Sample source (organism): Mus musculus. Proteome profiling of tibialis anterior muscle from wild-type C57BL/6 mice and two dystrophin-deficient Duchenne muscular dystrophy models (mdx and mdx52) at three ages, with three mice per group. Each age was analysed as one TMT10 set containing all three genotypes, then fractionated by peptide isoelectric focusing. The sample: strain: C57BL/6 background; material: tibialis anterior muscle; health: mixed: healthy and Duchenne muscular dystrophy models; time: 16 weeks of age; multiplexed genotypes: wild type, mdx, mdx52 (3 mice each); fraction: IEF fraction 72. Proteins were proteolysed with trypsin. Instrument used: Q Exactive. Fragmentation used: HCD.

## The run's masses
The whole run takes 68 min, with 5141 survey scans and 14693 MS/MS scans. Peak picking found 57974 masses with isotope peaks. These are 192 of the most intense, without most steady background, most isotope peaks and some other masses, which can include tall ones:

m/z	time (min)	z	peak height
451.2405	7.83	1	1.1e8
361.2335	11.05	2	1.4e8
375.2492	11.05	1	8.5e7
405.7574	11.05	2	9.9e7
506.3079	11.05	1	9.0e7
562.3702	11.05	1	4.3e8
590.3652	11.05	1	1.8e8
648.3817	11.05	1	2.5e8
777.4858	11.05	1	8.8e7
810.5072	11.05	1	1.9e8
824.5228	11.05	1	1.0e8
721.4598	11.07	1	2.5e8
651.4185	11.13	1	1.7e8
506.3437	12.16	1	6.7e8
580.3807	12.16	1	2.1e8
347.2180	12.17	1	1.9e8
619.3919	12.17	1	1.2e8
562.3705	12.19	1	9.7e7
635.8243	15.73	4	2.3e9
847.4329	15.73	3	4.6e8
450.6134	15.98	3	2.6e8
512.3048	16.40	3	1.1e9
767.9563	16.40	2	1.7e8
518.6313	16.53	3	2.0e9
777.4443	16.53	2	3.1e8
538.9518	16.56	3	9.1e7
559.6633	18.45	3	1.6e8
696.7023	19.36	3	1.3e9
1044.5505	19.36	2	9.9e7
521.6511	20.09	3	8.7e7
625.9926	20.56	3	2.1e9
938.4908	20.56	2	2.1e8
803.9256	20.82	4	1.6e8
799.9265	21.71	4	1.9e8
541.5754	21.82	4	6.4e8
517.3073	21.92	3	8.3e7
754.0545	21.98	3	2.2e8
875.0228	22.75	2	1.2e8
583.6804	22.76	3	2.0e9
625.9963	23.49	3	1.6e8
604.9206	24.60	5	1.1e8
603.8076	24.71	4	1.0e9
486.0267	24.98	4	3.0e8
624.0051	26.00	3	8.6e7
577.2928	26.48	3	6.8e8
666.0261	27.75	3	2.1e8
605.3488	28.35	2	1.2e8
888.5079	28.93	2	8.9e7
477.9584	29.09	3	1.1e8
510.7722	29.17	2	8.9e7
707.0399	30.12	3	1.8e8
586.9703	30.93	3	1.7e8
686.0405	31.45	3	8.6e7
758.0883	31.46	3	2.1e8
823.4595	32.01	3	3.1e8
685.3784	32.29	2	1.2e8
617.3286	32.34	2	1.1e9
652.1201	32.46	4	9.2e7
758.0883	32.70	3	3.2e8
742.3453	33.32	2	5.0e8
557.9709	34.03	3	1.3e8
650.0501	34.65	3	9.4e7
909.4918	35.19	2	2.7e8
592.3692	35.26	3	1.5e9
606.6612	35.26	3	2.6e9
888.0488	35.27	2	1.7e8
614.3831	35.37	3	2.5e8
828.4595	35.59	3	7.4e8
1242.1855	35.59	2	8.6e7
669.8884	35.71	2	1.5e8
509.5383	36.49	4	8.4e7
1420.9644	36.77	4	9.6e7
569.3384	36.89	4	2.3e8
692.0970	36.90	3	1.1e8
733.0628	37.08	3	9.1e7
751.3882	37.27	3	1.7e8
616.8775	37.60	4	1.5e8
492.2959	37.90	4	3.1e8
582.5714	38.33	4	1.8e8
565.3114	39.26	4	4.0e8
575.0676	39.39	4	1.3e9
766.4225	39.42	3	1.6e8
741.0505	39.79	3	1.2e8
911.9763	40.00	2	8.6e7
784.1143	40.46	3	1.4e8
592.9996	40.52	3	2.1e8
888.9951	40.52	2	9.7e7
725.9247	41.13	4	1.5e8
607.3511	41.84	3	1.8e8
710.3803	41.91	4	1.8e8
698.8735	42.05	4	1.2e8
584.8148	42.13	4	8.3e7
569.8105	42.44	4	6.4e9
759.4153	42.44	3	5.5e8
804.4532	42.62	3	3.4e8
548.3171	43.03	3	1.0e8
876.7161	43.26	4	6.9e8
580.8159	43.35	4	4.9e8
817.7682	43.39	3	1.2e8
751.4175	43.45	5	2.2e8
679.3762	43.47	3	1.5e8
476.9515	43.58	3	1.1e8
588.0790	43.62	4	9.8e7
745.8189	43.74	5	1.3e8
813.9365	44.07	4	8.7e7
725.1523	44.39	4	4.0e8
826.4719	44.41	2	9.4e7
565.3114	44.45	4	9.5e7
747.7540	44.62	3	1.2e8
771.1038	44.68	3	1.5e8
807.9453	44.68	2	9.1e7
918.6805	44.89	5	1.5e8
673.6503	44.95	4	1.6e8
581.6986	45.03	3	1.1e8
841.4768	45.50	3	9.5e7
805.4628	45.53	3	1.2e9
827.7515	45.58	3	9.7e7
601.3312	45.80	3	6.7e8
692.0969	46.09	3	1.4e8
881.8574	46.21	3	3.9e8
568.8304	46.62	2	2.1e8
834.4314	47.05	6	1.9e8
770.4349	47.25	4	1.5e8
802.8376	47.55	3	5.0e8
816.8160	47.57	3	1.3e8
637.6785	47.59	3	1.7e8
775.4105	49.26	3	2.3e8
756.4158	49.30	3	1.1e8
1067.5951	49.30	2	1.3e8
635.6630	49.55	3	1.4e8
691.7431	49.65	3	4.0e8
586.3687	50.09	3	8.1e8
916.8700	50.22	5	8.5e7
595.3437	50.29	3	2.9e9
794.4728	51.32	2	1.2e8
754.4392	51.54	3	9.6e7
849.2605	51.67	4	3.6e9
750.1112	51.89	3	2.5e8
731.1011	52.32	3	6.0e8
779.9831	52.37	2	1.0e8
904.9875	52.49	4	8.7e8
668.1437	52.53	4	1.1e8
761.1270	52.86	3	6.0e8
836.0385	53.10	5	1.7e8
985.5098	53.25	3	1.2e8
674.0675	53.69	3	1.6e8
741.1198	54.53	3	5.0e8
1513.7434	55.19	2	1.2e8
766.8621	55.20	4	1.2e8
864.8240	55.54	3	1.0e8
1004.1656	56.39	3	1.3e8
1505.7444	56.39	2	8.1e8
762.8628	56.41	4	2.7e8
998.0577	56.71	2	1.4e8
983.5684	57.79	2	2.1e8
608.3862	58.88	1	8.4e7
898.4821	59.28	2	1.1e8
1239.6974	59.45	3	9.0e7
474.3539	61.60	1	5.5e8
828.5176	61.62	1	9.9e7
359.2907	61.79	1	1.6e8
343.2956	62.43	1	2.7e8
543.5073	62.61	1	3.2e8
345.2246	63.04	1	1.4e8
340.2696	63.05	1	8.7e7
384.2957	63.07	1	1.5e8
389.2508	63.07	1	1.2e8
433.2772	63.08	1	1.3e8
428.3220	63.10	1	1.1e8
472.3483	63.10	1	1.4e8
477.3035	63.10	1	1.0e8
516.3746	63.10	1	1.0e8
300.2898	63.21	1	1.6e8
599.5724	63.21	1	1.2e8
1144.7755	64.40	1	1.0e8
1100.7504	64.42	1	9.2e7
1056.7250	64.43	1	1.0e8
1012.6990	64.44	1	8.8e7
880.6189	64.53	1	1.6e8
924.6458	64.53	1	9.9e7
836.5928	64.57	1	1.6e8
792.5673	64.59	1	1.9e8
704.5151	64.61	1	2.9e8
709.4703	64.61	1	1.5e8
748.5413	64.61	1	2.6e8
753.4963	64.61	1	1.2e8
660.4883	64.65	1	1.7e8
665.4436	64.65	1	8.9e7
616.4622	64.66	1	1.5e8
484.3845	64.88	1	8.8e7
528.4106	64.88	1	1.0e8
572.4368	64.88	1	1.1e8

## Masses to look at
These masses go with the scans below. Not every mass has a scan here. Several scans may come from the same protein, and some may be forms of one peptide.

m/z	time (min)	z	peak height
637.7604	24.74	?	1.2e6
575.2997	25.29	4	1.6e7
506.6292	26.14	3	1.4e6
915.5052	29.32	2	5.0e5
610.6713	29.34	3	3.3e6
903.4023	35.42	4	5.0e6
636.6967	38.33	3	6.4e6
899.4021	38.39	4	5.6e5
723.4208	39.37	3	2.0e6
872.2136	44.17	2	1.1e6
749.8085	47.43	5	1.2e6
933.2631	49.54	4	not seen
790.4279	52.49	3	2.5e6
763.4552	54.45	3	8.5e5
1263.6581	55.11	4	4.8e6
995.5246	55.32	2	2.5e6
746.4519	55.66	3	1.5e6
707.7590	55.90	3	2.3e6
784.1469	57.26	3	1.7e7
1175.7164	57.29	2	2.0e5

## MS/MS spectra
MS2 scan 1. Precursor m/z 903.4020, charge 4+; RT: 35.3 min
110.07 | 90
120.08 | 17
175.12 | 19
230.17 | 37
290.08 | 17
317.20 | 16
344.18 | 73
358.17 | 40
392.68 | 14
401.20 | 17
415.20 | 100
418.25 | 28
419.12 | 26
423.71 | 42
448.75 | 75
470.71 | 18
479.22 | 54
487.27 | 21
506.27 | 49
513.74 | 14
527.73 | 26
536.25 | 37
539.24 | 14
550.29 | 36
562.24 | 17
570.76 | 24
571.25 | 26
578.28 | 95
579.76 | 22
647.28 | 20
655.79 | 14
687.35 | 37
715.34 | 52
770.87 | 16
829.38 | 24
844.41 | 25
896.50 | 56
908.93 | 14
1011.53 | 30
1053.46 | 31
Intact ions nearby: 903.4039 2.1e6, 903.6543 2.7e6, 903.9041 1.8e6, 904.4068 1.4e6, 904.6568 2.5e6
Peaks accounted for:
* 175.12 = y1 +R
* 539.24 = y4 +GC(cam)F
* 896.50 = y5 +K(tmt)
* 448.75 = y5²⁺
* 1011.53 = y6 +D
* 506.27 = y6²⁺
* 770.87 = y11²⁺
* 844.41 = y12²⁺ +F
* 908.93 = y13²⁺ +E
* 1053.46 = y15²⁺ +C(cam)E
* 317.20 = b1 +(tmt)-S
* 418.25 = b2 +T
* 578.28 = b3 +C(cam)
* 715.34 = b4 +H
* 358.17 = b4²⁺
* 829.38 = b5 +N
* 415.20 = b5²⁺
* 479.22 = b6²⁺ +Q
* 536.25 = b7²⁺ +N
* 579.76 = b8²⁺ +S
* 470.71 = b6-NH3²⁺
* 527.73 = b7-NH3²⁺
* 570.76 = b8-H2O²⁺
* 571.25 = b8-NH3²⁺
* 550.29 = a3
* 687.35 = a4
* 290.08 = int(C(cam)E)
* 419.12 = int(C(cam)EE)
* 110.07 = immonium H
* 120.08 = immonium F
* 230.17 = intact tag
Proposed peptides:
#1 (tmt)-STC(cam)HNQNSM(ox)SIC(cam)EEFSQQADDK(tmt)GC(cam)FR 99%
Source protein: Pregnancy zone protein (Pzp, Q61838)

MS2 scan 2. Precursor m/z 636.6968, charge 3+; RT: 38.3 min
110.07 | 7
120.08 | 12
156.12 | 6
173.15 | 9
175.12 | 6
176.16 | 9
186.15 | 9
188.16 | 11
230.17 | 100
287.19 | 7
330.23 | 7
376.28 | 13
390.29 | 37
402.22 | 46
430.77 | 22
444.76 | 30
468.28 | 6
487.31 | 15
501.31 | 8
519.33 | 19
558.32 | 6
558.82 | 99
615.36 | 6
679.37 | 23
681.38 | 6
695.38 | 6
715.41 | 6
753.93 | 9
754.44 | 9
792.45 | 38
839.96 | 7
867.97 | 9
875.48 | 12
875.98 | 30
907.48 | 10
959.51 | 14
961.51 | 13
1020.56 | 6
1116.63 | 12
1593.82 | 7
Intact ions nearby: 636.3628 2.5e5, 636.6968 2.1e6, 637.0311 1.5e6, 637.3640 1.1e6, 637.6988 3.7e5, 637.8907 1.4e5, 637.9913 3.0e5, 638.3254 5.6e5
Peaks accounted for:
* 376.28 = y1 +K(tmt)
* 519.33 = y2 +E(me)
* 679.37 = y3 +C(cam)
* 792.45 = y4 +L
* 907.48 = y5 +D
* 1020.56 = y6 +L
* 753.93 = y8²⁺ +K(tmt)E
* 287.19 = b1 +(tmt)-G
* 402.22 = b2 +D
* 444.76 = b4²⁺ +K(tmt)E
* 501.31 = b5²⁺ +L
* 1116.63 = b6 +D
* 558.82 = b6²⁺
* 615.36 = b7²⁺ +L
* 695.38 = b8²⁺ +C(cam)
* 487.31 = int(K(tmt)E)
* 715.41 = int(DK(tmt)EL)
* 230.17 = intact tag
* 754.44 = y8²⁺ isotope
Proposed peptides:
#1 (tmt)-GDK(tmt)ELDLC(cam)E(me)K(tmt) 90%
Source protein: Titin (Ttn, A2ASS6)

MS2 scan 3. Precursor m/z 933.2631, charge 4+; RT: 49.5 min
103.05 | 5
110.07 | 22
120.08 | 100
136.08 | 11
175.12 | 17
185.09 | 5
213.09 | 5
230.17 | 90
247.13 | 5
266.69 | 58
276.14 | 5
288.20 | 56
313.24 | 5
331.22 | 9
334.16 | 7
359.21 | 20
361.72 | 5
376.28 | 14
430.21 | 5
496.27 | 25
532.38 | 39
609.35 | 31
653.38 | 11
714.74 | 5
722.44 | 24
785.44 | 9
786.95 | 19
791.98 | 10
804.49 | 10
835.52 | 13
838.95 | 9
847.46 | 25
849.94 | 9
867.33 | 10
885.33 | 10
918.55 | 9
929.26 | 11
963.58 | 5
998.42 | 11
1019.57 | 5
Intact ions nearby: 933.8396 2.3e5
Peaks accounted for:
* 175.12 = y1 +R
* 532.38 = y2 +K(tmt)
* 266.69 = y2²⁺
* 847.46 = y13²⁺
* 359.21 = b1 +(tmt)-E
* 496.27 = b2 +H
* 609.35 = b3 +I
* 722.44 = b4 +I
* 361.72 = b4²⁺
* 835.52 = b5 +I
* 963.58 = b6 +Q
* 804.49 = b9²⁺ +WTK(tmt)
* 838.95 = y13-NH3²⁺
* 331.22 = a1
* 110.07 = immonium H
* 136.08 = immonium Y
* 230.17 = intact tag
Proposed peptides:
#1 (tmt)-EHIIIQWTK(tmt)PESDGGNEISNYLVDK(tmt)R picked at isotope +1 90%
Source protein: Titin (Ttn, A2ASS6)

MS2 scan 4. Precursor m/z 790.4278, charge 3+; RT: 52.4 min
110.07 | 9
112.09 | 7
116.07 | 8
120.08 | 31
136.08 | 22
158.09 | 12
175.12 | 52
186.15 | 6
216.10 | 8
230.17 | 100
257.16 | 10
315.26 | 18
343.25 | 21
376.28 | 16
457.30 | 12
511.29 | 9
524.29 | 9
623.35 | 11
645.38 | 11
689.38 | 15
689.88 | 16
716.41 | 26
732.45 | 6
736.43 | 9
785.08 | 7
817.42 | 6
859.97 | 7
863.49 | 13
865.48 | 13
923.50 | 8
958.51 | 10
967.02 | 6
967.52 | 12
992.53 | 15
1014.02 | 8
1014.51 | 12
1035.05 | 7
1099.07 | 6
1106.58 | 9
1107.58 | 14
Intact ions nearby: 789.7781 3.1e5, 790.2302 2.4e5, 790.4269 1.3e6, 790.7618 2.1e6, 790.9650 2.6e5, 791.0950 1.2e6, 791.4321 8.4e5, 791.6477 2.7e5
Peaks accounted for:
* 175.12 = y1 +R
* 524.29 = y4 +SYV
* 623.35 = y5 +V
* 736.43 = y6 +I
* 865.48 = y7 +E
* 511.29 = y8²⁺ +R
* 689.38 = y11²⁺ +LNE
* 1014.02 = y17²⁺
* 343.25 = b1 +(tmt)-I
* 457.30 = b2 +N
* 645.38 = b4 +TS
* 716.41 = b5 +A
* 863.49 = b6 +F
* 992.53 = b7 +E
* 817.42 = b12²⁺
* 923.50 = b14²⁺ +IV
* 967.02 = b15²⁺ +S
* 158.09 = y1-NH3
* 257.16 = y2-NH3
* 958.51 = b15-NH3²⁺
* 315.26 = a1
* 216.10 = int(NT)
* 112.09 = immonium R-NH3
* 120.08 = immonium F
* 136.08 = immonium Y
* 230.17 = intact tag
* 689.88 = y11²⁺ isotope
* 967.52 = b15²⁺ isotope
* 1014.51 = y17²⁺ isotope
Proposed peptides:
#1 (tmt)-INTSAFELNEREIVSYVR 99%
Source protein: Titin (Ttn, A2ASS6)

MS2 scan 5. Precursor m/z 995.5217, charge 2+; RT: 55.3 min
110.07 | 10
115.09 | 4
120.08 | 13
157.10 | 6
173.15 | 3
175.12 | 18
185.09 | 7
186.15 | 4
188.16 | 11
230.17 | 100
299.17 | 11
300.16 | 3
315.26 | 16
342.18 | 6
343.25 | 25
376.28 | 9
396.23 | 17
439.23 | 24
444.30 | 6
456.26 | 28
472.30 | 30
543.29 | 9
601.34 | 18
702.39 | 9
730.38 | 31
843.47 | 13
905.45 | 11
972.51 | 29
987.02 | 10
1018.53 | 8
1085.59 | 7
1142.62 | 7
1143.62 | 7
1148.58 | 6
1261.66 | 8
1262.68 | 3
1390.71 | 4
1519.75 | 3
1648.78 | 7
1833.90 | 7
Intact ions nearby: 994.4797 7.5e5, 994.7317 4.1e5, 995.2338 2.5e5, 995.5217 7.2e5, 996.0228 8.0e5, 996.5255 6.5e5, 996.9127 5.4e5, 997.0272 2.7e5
Peaks accounted for:
* 175.12 = y1 +R
* 456.26 = y4 +PPS
* 543.29 = y5 +S
* 905.45 = y9
* 1018.53 = y10 +L
* 343.25 = b1 +(tmt)-L
* 472.30 = b2 +E
* 601.34 = b3 +E
* 730.38 = b4 +E
* 843.47 = b5 +L
* 972.51 = b6 +E
* 1085.59 = b7 +L
* 1142.62 = b8 +G
* 342.18 = y3-NH3
* 439.23 = y4-NH3
* 315.26 = a1
* 444.30 = a2
* 702.39 = a4
* 987.02 = precursor-NH3²⁺
* 157.10 = int(SP-CO)
* 185.09 = int(SP)
* 300.16 = int(ELG)
* 120.08 = immonium F
* 230.17 = intact tag
* 1143.62 = b8 isotope
Proposed peptides:
#1 (tmt)-LEEELELGFSASPPSR 99%
Source protein: Titin (Ttn, A2ASS6)

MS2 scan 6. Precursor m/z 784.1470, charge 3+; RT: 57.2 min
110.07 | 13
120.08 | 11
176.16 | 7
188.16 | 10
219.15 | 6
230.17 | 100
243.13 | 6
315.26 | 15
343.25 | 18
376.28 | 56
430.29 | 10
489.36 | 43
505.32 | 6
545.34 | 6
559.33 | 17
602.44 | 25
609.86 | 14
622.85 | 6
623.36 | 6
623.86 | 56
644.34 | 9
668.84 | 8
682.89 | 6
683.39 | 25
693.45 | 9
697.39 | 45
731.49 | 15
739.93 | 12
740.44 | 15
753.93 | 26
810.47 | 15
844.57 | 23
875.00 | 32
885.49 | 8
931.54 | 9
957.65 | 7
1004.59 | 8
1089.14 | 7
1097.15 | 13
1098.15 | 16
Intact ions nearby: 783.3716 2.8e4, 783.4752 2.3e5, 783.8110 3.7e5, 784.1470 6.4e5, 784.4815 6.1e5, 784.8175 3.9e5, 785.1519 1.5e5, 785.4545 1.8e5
Peaks accounted for:
* 376.28 = y1 +K(tmt)
* 489.36 = y2 +L
* 602.44 = y3 +I
* 731.49 = y4 +E
* 844.57 = y5 +L
* 957.65 = y6 +I
* 1004.59 = y13²⁺
* 343.25 = b1 +(tmt)-L
* 430.29 = b2 +S
* 559.33 = b6²⁺
* 623.86 = b7²⁺ +E
* 697.39 = b8²⁺ +F
* 753.93 = b9²⁺ +I
* 810.47 = b10²⁺ +L
* 875.00 = b11²⁺ +E
* 931.54 = b12²⁺ +I
* 315.26 = a1
* 243.13 = int(LE)
* 120.08 = immonium F
* 230.17 = intact tag
Proposed peptides:
#1 (tmt)-LSSNK(tmt)EEFILEILK(tmt) 99%
Source protein: Titin (Ttn, A2ASS6)

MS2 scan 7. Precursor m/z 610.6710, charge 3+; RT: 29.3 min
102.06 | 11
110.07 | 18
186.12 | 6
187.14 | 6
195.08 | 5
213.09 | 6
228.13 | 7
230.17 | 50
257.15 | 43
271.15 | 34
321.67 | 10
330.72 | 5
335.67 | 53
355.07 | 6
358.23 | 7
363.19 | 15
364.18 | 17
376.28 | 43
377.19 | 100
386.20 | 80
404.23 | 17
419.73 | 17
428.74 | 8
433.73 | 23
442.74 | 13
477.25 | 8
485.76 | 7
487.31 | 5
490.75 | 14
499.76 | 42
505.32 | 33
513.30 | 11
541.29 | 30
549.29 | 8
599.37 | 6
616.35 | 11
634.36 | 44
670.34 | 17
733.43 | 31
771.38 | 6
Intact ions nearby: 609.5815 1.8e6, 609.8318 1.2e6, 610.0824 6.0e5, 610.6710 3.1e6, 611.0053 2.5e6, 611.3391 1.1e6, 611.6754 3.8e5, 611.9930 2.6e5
Peaks accounted for:
* 376.28 = y1 +K(tmt)
* 505.32 = y2 +E
* 634.36 = y3 +E
* 733.43 = y4 +V
* 404.23 = b2 +(tmt)-SS
* 541.29 = b3 +H
* 271.15 = b3²⁺
* 670.34 = b4 +E
* 335.67 = b4²⁺
* 771.38 = b5 +T
* 386.20 = b5²⁺
* 442.74 = b6²⁺ +L
* 499.76 = b7²⁺ +N
* 549.29 = b8²⁺ +V
* 487.31 = y2-H2O
* 616.35 = y3-H2O
* 377.19 = b5-H2O²⁺
* 433.73 = b6-H2O²⁺
* 490.75 = b7-H2O²⁺
* 513.30 = a3
* 228.13 = int(LN)
* 102.06 = immonium E
* 110.07 = immonium H
* 230.17 = intact tag
Proposed peptides:
#1 (tmt)-SSHETLNVVEEK(tmt) 99%
Source protein: Band 4.1-like protein 2 (Epb41l2, O70318)

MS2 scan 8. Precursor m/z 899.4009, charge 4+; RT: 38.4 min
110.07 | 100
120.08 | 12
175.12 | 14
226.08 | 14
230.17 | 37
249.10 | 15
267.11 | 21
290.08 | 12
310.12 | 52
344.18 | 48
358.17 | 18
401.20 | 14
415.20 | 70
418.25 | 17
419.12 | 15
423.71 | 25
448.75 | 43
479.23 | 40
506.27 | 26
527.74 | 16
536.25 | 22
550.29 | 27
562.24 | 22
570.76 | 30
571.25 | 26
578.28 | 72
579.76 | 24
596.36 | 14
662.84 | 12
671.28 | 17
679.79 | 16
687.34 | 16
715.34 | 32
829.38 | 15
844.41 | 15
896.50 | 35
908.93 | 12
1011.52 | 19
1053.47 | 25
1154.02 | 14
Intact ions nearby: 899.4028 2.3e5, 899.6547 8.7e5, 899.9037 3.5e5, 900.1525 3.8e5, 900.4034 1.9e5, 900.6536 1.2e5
Relative to scan 1, the neutral mass is about 16.00 Da lighter. Shared peaks include scan 1's y1, y5, y5²⁺, y6, y6²⁺, y12²⁺, y13²⁺ and y15²⁺.
Peaks accounted for:
* 175.12 = y1 +R
* 896.50 = y5
* 448.75 = y5²⁺
* 1011.52 = y6 +D
* 506.27 = y6²⁺
* 844.41 = y12²⁺
* 908.93 = y13²⁺ +E
* 1053.47 = y15²⁺ +C(cam)E
* 418.25 = b2 +(tmt)-ST
* 578.28 = b3 +C(cam)
* 715.34 = b4 +H
* 358.17 = b4²⁺
* 829.38 = b5 +N
* 415.20 = b5²⁺
* 479.23 = b6²⁺ +Q
* 536.25 = b7²⁺ +N
* 579.76 = b8²⁺ +S
* 527.74 = b7-NH3²⁺
* 570.76 = b8-H2O²⁺
* 571.25 = b8-NH3²⁺
* 679.79 = b10-H2O²⁺
* 550.29 = a3
* 687.34 = a4
* 290.08 = int(C(cam)E)
* 419.12 = int(C(cam)EE)
* 110.07 = immonium H
* 120.08 = immonium F
* 230.17 = intact tag
Proposed peptides:
#1 (tmt)-STC(cam)HNQNSMSIC(cam)EEFSQQADDK(tmt)GC(cam)FR 99%
Source protein: Pregnancy zone protein (Pzp, Q61838)

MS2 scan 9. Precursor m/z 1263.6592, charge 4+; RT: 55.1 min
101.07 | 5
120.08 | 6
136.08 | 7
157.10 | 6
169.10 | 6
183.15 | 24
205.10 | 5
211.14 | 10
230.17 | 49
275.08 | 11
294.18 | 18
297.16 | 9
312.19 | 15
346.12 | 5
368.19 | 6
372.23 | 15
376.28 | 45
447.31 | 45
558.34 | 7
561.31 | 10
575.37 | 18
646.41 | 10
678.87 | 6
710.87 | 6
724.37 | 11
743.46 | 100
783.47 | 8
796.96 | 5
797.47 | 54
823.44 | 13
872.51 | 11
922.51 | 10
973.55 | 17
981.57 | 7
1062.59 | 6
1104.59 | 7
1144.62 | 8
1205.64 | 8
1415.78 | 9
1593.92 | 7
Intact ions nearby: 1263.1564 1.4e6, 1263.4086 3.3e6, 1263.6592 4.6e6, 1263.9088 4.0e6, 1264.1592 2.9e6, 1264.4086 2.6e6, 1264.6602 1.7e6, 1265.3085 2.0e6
Peaks accounted for:
* 376.28 = y1 +K(tmt)
* 447.31 = y2 +A
* 575.37 = y3 +Q
* 646.41 = y4 +A
* 743.46 = y5 +P
* 372.23 = y5²⁺
* 872.51 = y6 +E
* 973.55 = y7 +T
* 1104.59 = y8 +M
* 1205.64 = y9 +T
* 1415.78 = y11 +PI
* 561.31 = b3 +(tmt)-TTE
* 724.37 = b4 +Y
* 823.44 = b5 +V
* 922.51 = b6 +V
* 1593.92 = b10
* 797.47 = b10²⁺
* 1062.59 = b15²⁺
* 558.34 = y3-NH3
* 157.10 = int(GV)
* 169.10 = int(PA)
* 183.15 = int(PI-CO)
* 211.14 = int(PI)
* 275.08 = int(NC(cam))
* 294.18 = int(PIT-H2O)
* 297.16 = int(PAQ)
* 312.19 = int(PIT)
* 346.12 = int(NC(cam)A)
* 368.19 = int(PGVN)
* 101.07 = immonium Q
* 120.08 = immonium F
* 136.08 = immonium Y
* 230.17 = intact tag
Proposed peptides:
#1 (tmt)-TTEYVVSNLK(tmt)PGVNYYFQVSAVNC(cam)AGQGEPITMTEPAQAK(tmt) picked at isotope +2 85%
Source protein: Titin (Ttn, A2ASS6)

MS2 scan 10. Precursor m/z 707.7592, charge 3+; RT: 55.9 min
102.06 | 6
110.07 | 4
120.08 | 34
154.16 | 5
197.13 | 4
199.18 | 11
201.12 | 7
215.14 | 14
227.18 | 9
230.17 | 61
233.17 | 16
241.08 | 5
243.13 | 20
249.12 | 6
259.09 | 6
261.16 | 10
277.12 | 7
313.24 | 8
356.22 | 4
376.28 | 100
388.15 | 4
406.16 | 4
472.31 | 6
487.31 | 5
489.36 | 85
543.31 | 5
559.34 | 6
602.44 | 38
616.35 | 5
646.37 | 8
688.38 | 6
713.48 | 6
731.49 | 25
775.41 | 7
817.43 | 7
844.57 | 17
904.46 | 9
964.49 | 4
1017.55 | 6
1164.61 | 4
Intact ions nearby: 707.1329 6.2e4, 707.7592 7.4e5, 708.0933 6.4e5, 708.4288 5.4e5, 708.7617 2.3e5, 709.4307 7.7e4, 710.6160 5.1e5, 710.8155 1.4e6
Compared with scan 6, this peptide measures about 229.16 Da lighter. Recurring here: scan 6's y1, y2, y3, y4 and y5. Shifted by that mass: scan 6's b2 to 201.12.
Peaks accounted for:
* 376.28 = y1 +K(tmt)
* 489.36 = y2 +L
* 602.44 = y3 +I
* 731.49 = y4 +E
* 844.57 = y5 +L
* 201.12 = b2 +LS
* 1017.55 = b7
* 1164.61 = b8 +F
* 713.48 = y4-H2O
* 199.18 = int(IL-CO)
* 215.14 = int(LE-CO)
* 227.18 = int(IL)
* 233.17 = int(FI-CO)
* 241.08 = int(EE-H2O)
* 243.13 = int(LE)
* 249.12 = int(EF-CO)
* 259.09 = int(EE)
* 261.16 = int(FI)
* 277.12 = int(EF)
* 356.22 = int(ILE)
* 388.15 = int(EEF-H2O)
* 406.16 = int(EEF)
* 472.31 = int(NK(tmt))
* 487.31 = int(K(tmt)E)
* 559.34 = int(SNK(tmt))
* 616.35 = int(K(tmt)EE)
* 646.37 = int(SSNK(tmt))
* 688.38 = int(SNK(tmt)E)
* 102.06 = immonium E
* 120.08 = immonium F
* 230.17 = intact tag
Proposed peptides:
#1 LSSNK(tmt)EEFILEILK(tmt) 99%
Source protein: Titin (Ttn, A2ASS6)

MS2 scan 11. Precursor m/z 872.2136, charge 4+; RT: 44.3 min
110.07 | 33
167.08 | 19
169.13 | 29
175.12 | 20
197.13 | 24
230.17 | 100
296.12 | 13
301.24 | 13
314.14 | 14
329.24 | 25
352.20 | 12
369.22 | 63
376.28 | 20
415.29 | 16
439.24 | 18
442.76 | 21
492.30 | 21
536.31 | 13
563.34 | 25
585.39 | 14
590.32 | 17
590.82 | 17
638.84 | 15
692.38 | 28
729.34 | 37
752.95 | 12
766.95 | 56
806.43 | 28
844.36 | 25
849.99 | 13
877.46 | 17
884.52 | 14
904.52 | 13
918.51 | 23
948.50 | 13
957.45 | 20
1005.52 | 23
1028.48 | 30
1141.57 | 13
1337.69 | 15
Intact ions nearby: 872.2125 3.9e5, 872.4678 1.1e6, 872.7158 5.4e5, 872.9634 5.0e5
Peaks accounted for:
* 175.12 = y1 +R
* 369.22 = y3 +PP
* 729.34 = y6 +AC(cam)E
* 844.36 = y7 +D
* 957.45 = y8 +I
* 1028.48 = y9 +A
* 1141.57 = y10 +L
* 1337.69 = y12 +PV
* 329.24 = b1 +(tmt)-V
* 492.30 = b2 +Y
* 563.34 = b3 +A
* 692.38 = b4 +E
* 806.43 = b5 +N
* 877.46 = b6 +A
* 948.50 = b7 +A
* 1005.52 = b8 +G
* 766.95 = b11²⁺ +IGK(tmt)
* 918.51 = b14²⁺ +PS(-h2o)H
* 352.20 = y3-NH3
* 301.24 = a1
* 167.08 = int(PS(-h2o))
* 169.13 = int(PV-CO)
* 197.13 = int(PV)
* 296.12 = int(PSE-H2O)
* 314.14 = int(PSE)
* 415.29 = int(GK(tmt))
* 585.39 = int(GIGK(tmt))
* 110.07 = immonium H
* 230.17 = intact tag
Proposed peptides:
#1 (tmt)-VYAENAAGIGK(tmt)PS(-h2o)HPSEPVLAIDAC(cam)EPPR 80%
Source protein: Titin (Ttn, A2ASS6), if the peptide is right

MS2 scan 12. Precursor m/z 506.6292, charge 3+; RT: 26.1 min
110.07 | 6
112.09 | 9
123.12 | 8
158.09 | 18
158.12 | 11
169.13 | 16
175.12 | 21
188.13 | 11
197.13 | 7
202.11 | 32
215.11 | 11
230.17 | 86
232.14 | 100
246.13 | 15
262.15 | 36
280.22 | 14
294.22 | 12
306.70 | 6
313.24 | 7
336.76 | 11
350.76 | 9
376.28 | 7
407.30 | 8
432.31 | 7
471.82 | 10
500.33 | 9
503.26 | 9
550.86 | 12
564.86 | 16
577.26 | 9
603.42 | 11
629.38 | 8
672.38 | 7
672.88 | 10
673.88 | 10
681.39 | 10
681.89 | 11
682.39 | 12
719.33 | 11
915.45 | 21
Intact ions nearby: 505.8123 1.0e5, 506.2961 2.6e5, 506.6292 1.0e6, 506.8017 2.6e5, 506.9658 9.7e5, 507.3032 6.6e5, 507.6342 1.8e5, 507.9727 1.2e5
Peaks accounted for:
* 175.12 = y1 +R
* 232.14 = y2 +G
* 503.26 = y5 +VGD
* 719.33 = y7 +SE
* 294.22 = b1²⁺ +(tmt)-K(tmt)
* 672.38 = b9²⁺
* 158.09 = y1-NH3
* 215.11 = y2-NH3
* 112.09 = immonium R-NH3
* 230.17 = intact tag
* 672.88 = b9²⁺ isotope
Proposed peptides:
#1 (tmt)-K(tmt)P(ox)VSEVGDGR 75%
Source protein: Titin (Ttn, A2ASS6), if the peptide is right

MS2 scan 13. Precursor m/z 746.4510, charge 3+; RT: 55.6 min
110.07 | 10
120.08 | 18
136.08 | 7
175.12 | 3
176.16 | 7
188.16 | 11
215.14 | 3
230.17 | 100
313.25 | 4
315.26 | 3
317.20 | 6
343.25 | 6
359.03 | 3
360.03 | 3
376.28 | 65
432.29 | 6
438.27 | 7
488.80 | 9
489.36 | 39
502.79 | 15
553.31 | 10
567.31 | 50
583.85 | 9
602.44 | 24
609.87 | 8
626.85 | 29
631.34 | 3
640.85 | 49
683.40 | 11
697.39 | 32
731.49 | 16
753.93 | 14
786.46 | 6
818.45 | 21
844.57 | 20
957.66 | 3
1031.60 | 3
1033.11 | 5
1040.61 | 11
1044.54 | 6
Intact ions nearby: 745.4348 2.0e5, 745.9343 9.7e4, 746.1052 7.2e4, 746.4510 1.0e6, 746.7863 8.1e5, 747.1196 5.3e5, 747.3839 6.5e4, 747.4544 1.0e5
Against scan 6, the neutral mass is about 113.09 Da lighter. Recurring here: that scan's y1, y2, y3, y4, y5 and y6. Shifted by that mass, divided by the ion's charge: that scan's b2 to 317.20 (b1 here), b6²⁺ to 502.79 (b5²⁺ here), b7²⁺ to 567.31 (b6²⁺ here), b8²⁺ to 640.85 (b7²⁺ here), b9²⁺ to 697.39 (b8²⁺ here).
Peaks accounted for:
* 376.28 = y1 +K(tmt)
* 489.36 = y2 +L
* 602.44 = y3 +I
* 731.49 = y4 +E
* 844.57 = y5 +L
* 957.66 = y6 +I
* 317.20 = b1 +(tmt)-S
* 438.27 = b4²⁺ +SNK(tmt)
* 502.79 = b5²⁺ +E
* 567.31 = b6²⁺ +E
* 640.85 = b7²⁺ +F
* 697.39 = b8²⁺ +I
* 753.93 = b9²⁺ +L
* 818.45 = b10²⁺ +E
* 120.08 = immonium F
* 230.17 = intact tag
Proposed peptides:
#1 (tmt)-SSNK(tmt)EEFILEILK(tmt) 99%
Source protein: Titin (Ttn, A2ASS6)

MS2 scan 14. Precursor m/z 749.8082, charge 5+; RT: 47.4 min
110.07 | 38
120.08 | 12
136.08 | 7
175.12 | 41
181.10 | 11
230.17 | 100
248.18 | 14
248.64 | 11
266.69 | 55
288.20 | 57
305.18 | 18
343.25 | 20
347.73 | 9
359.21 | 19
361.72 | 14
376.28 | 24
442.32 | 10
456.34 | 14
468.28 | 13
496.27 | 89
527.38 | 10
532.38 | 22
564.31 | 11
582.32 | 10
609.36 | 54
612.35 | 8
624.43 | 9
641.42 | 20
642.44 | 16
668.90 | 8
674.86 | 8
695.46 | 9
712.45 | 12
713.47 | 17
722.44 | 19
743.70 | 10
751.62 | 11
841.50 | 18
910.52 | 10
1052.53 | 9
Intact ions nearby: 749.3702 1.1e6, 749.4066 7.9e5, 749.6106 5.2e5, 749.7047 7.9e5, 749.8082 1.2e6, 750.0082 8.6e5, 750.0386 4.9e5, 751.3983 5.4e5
Peaks accounted for:
* 175.12 = y1 +R
* 532.38 = y2 +K(tmt)
* 266.69 = y2²⁺
* 612.35 = y8²⁺
* 668.90 = y9²⁺ +I
* 359.21 = b1 +(tmt)-E
* 496.27 = b2 +H
* 248.64 = b2²⁺
* 609.36 = b3 +I
* 305.18 = b3²⁺
* 722.44 = b4 +I
* 361.72 = b4²⁺
* 1052.53 = y17-H2O²⁺
* 468.28 = a2
* 110.07 = immonium H
* 136.08 = immonium Y
* 230.17 = intact tag
Proposed peptides:
#1 (tmt)-EHIIIQW(ox)TK(tmt)PESDGGNEISNYLVDK(tmt)R 25%
#2 (tmt)-EHIIIQWTK(tmt)P(ox)ESDGGNEISNYLVDK(tmt)R 10%
Too few site-determining ions to place the modification firmly.
Source protein: Titin (Ttn, A2ASS6), if the peptide is right

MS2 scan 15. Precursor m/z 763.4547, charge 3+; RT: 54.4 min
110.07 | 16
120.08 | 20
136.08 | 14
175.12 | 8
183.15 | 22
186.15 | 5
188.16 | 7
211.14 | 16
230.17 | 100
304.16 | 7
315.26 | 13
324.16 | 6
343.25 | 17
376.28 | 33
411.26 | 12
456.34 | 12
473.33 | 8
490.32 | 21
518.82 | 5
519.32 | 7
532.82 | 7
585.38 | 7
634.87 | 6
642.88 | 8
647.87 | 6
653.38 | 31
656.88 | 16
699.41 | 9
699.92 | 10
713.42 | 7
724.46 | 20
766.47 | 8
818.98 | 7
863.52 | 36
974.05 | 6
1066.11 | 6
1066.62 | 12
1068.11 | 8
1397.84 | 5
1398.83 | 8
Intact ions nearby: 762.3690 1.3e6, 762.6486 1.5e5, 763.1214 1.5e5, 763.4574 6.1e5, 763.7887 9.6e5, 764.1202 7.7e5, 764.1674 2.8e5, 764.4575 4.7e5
Peaks accounted for:
* 376.28 = y1 +K(tmt)
* 490.32 = y2 +N
* 653.38 = y3 +Y
* 766.47 = y4 +L
* 863.52 = y5 +P
* 343.25 = b1 +(tmt)-L
* 456.34 = b2 +L
* 585.38 = b3 +E
* 532.82 = b7²⁺
* 656.88 = b9²⁺ +FT
* 713.42 = b10²⁺ +L
* 724.46 = b4-NH3
* 411.26 = b5-NH3²⁺
* 647.87 = b9-H2O²⁺
* 315.26 = a1
* 183.15 = int(LP-CO)
* 211.14 = int(LP)
* 324.16 = int(PPE)
* 120.08 = immonium F
* 136.08 = immonium Y
* 230.17 = intact tag
Proposed peptides:
#1 (tmt)-LLERPPEFTLPLYNK(tmt) 99%
Source protein: Titin (Ttn, A2ASS6)

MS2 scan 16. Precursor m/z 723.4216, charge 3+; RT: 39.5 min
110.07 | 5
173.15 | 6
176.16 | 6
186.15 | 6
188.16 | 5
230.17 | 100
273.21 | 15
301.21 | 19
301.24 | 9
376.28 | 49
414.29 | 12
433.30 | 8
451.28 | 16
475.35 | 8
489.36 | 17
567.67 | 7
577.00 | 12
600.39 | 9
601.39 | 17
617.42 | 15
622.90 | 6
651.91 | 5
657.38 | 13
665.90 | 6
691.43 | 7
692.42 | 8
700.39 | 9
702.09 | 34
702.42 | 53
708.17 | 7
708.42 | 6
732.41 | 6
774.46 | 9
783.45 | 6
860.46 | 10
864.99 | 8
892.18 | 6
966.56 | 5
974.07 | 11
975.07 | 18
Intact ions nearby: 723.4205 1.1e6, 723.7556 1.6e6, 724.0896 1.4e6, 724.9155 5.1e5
Peaks accounted for:
* 376.28 = y1 +K(tmt)
* 475.35 = y2 +V
* 691.43 = y4 +SE
* 301.21 = b1 +(tmt)-A
* 414.29 = b2 +L
* 860.46 = b6
* 665.90 = b8²⁺ +IK(tmt)
* 774.46 = y5-CH4SO
* 273.21 = a1
* 702.09 = precursor-CH4SO³⁺
* 600.39 = int(EIK(tmt))
* 230.17 = intact tag
* 702.42 = precursor-CH4SO³⁺ isotope
Proposed peptides:
#1 (tmt)-ALTSEEIK(tmt)M(ox)SEVK(tmt) 99%
Source protein: Titin (Ttn, A2ASS6)

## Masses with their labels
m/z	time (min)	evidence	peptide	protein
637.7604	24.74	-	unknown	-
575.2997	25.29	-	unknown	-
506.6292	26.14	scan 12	(tmt)-K(tmt)P(ox)VSEVGDGR (uncertain)	Ttn, if the peptide is right
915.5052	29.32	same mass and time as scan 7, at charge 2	(tmt)-SSHETLNVVEEK(tmt)	Epb41l2
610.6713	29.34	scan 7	(tmt)-SSHETLNVVEEK(tmt)	Epb41l2
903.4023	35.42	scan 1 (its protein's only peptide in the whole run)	(tmt)-STC(cam)HNQNSM(ox)SIC(cam)EEFSQQADDK(tmt)GC(cam)FR	Pzp (rests on one peptide)
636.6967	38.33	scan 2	(tmt)-GDK(tmt)ELDLC(cam)E(me)K(tmt)	Ttn
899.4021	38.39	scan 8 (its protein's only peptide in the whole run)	(tmt)-STC(cam)HNQNSMSIC(cam)EEFSQQADDK(tmt)GC(cam)FR	Pzp (rests on one peptide)
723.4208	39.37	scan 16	(tmt)-ALTSEEIK(tmt)M(ox)SEVK(tmt)	Ttn
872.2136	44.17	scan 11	(tmt)-VYAENAAGIGK(tmt)PS(-h2o)HPSEPVLAIDAC(cam)EPPR (uncertain)	Ttn, if the peptide is right
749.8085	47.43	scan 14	(tmt)-EHIIIQW(ox)TK(tmt)PESDGGNEISNYLVDK(tmt)R (only a guess)	Ttn, if the peptide is right
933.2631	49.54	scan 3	(tmt)-EHIIIQWTK(tmt)PESDGGNEISNYLVDK(tmt)R picked at isotope +1	Ttn
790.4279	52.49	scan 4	(tmt)-INTSAFELNEREIVSYVR	Ttn
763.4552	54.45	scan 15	(tmt)-LLERPPEFTLPLYNK(tmt)	Ttn
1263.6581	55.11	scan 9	(tmt)-TTEYVVSNLK(tmt)PGVNYYFQVSAVNC(cam)AGQGEPITMTEPAQAK(tmt) picked at isotope +2	Ttn
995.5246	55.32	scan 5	(tmt)-LEEELELGFSASPPSR	Ttn
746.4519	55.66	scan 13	(tmt)-SSNK(tmt)EEFILEILK(tmt)	Ttn
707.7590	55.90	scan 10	LSSNK(tmt)EEFILEILK(tmt)	Ttn
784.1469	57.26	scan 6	(tmt)-LSSNK(tmt)EEFILEILK(tmt)	Ttn
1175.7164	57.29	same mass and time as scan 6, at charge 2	(tmt)-LSSNK(tmt)EEFILEILK(tmt)	Ttn

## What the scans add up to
- Scans 2, 3, 4, 5, 6, 9, 10, 13, 15 and 16: 9 peptides of Titin (Ttn, A2ASS6). These scans cover residues 29013-29052, 30873-30882, 31043-31068, 33125-33142, 33473-33487, 33904-33919, 34689-34702 and 34765-34777 of its 35213 residues. Scans 11, 12 and 14 may belong here too.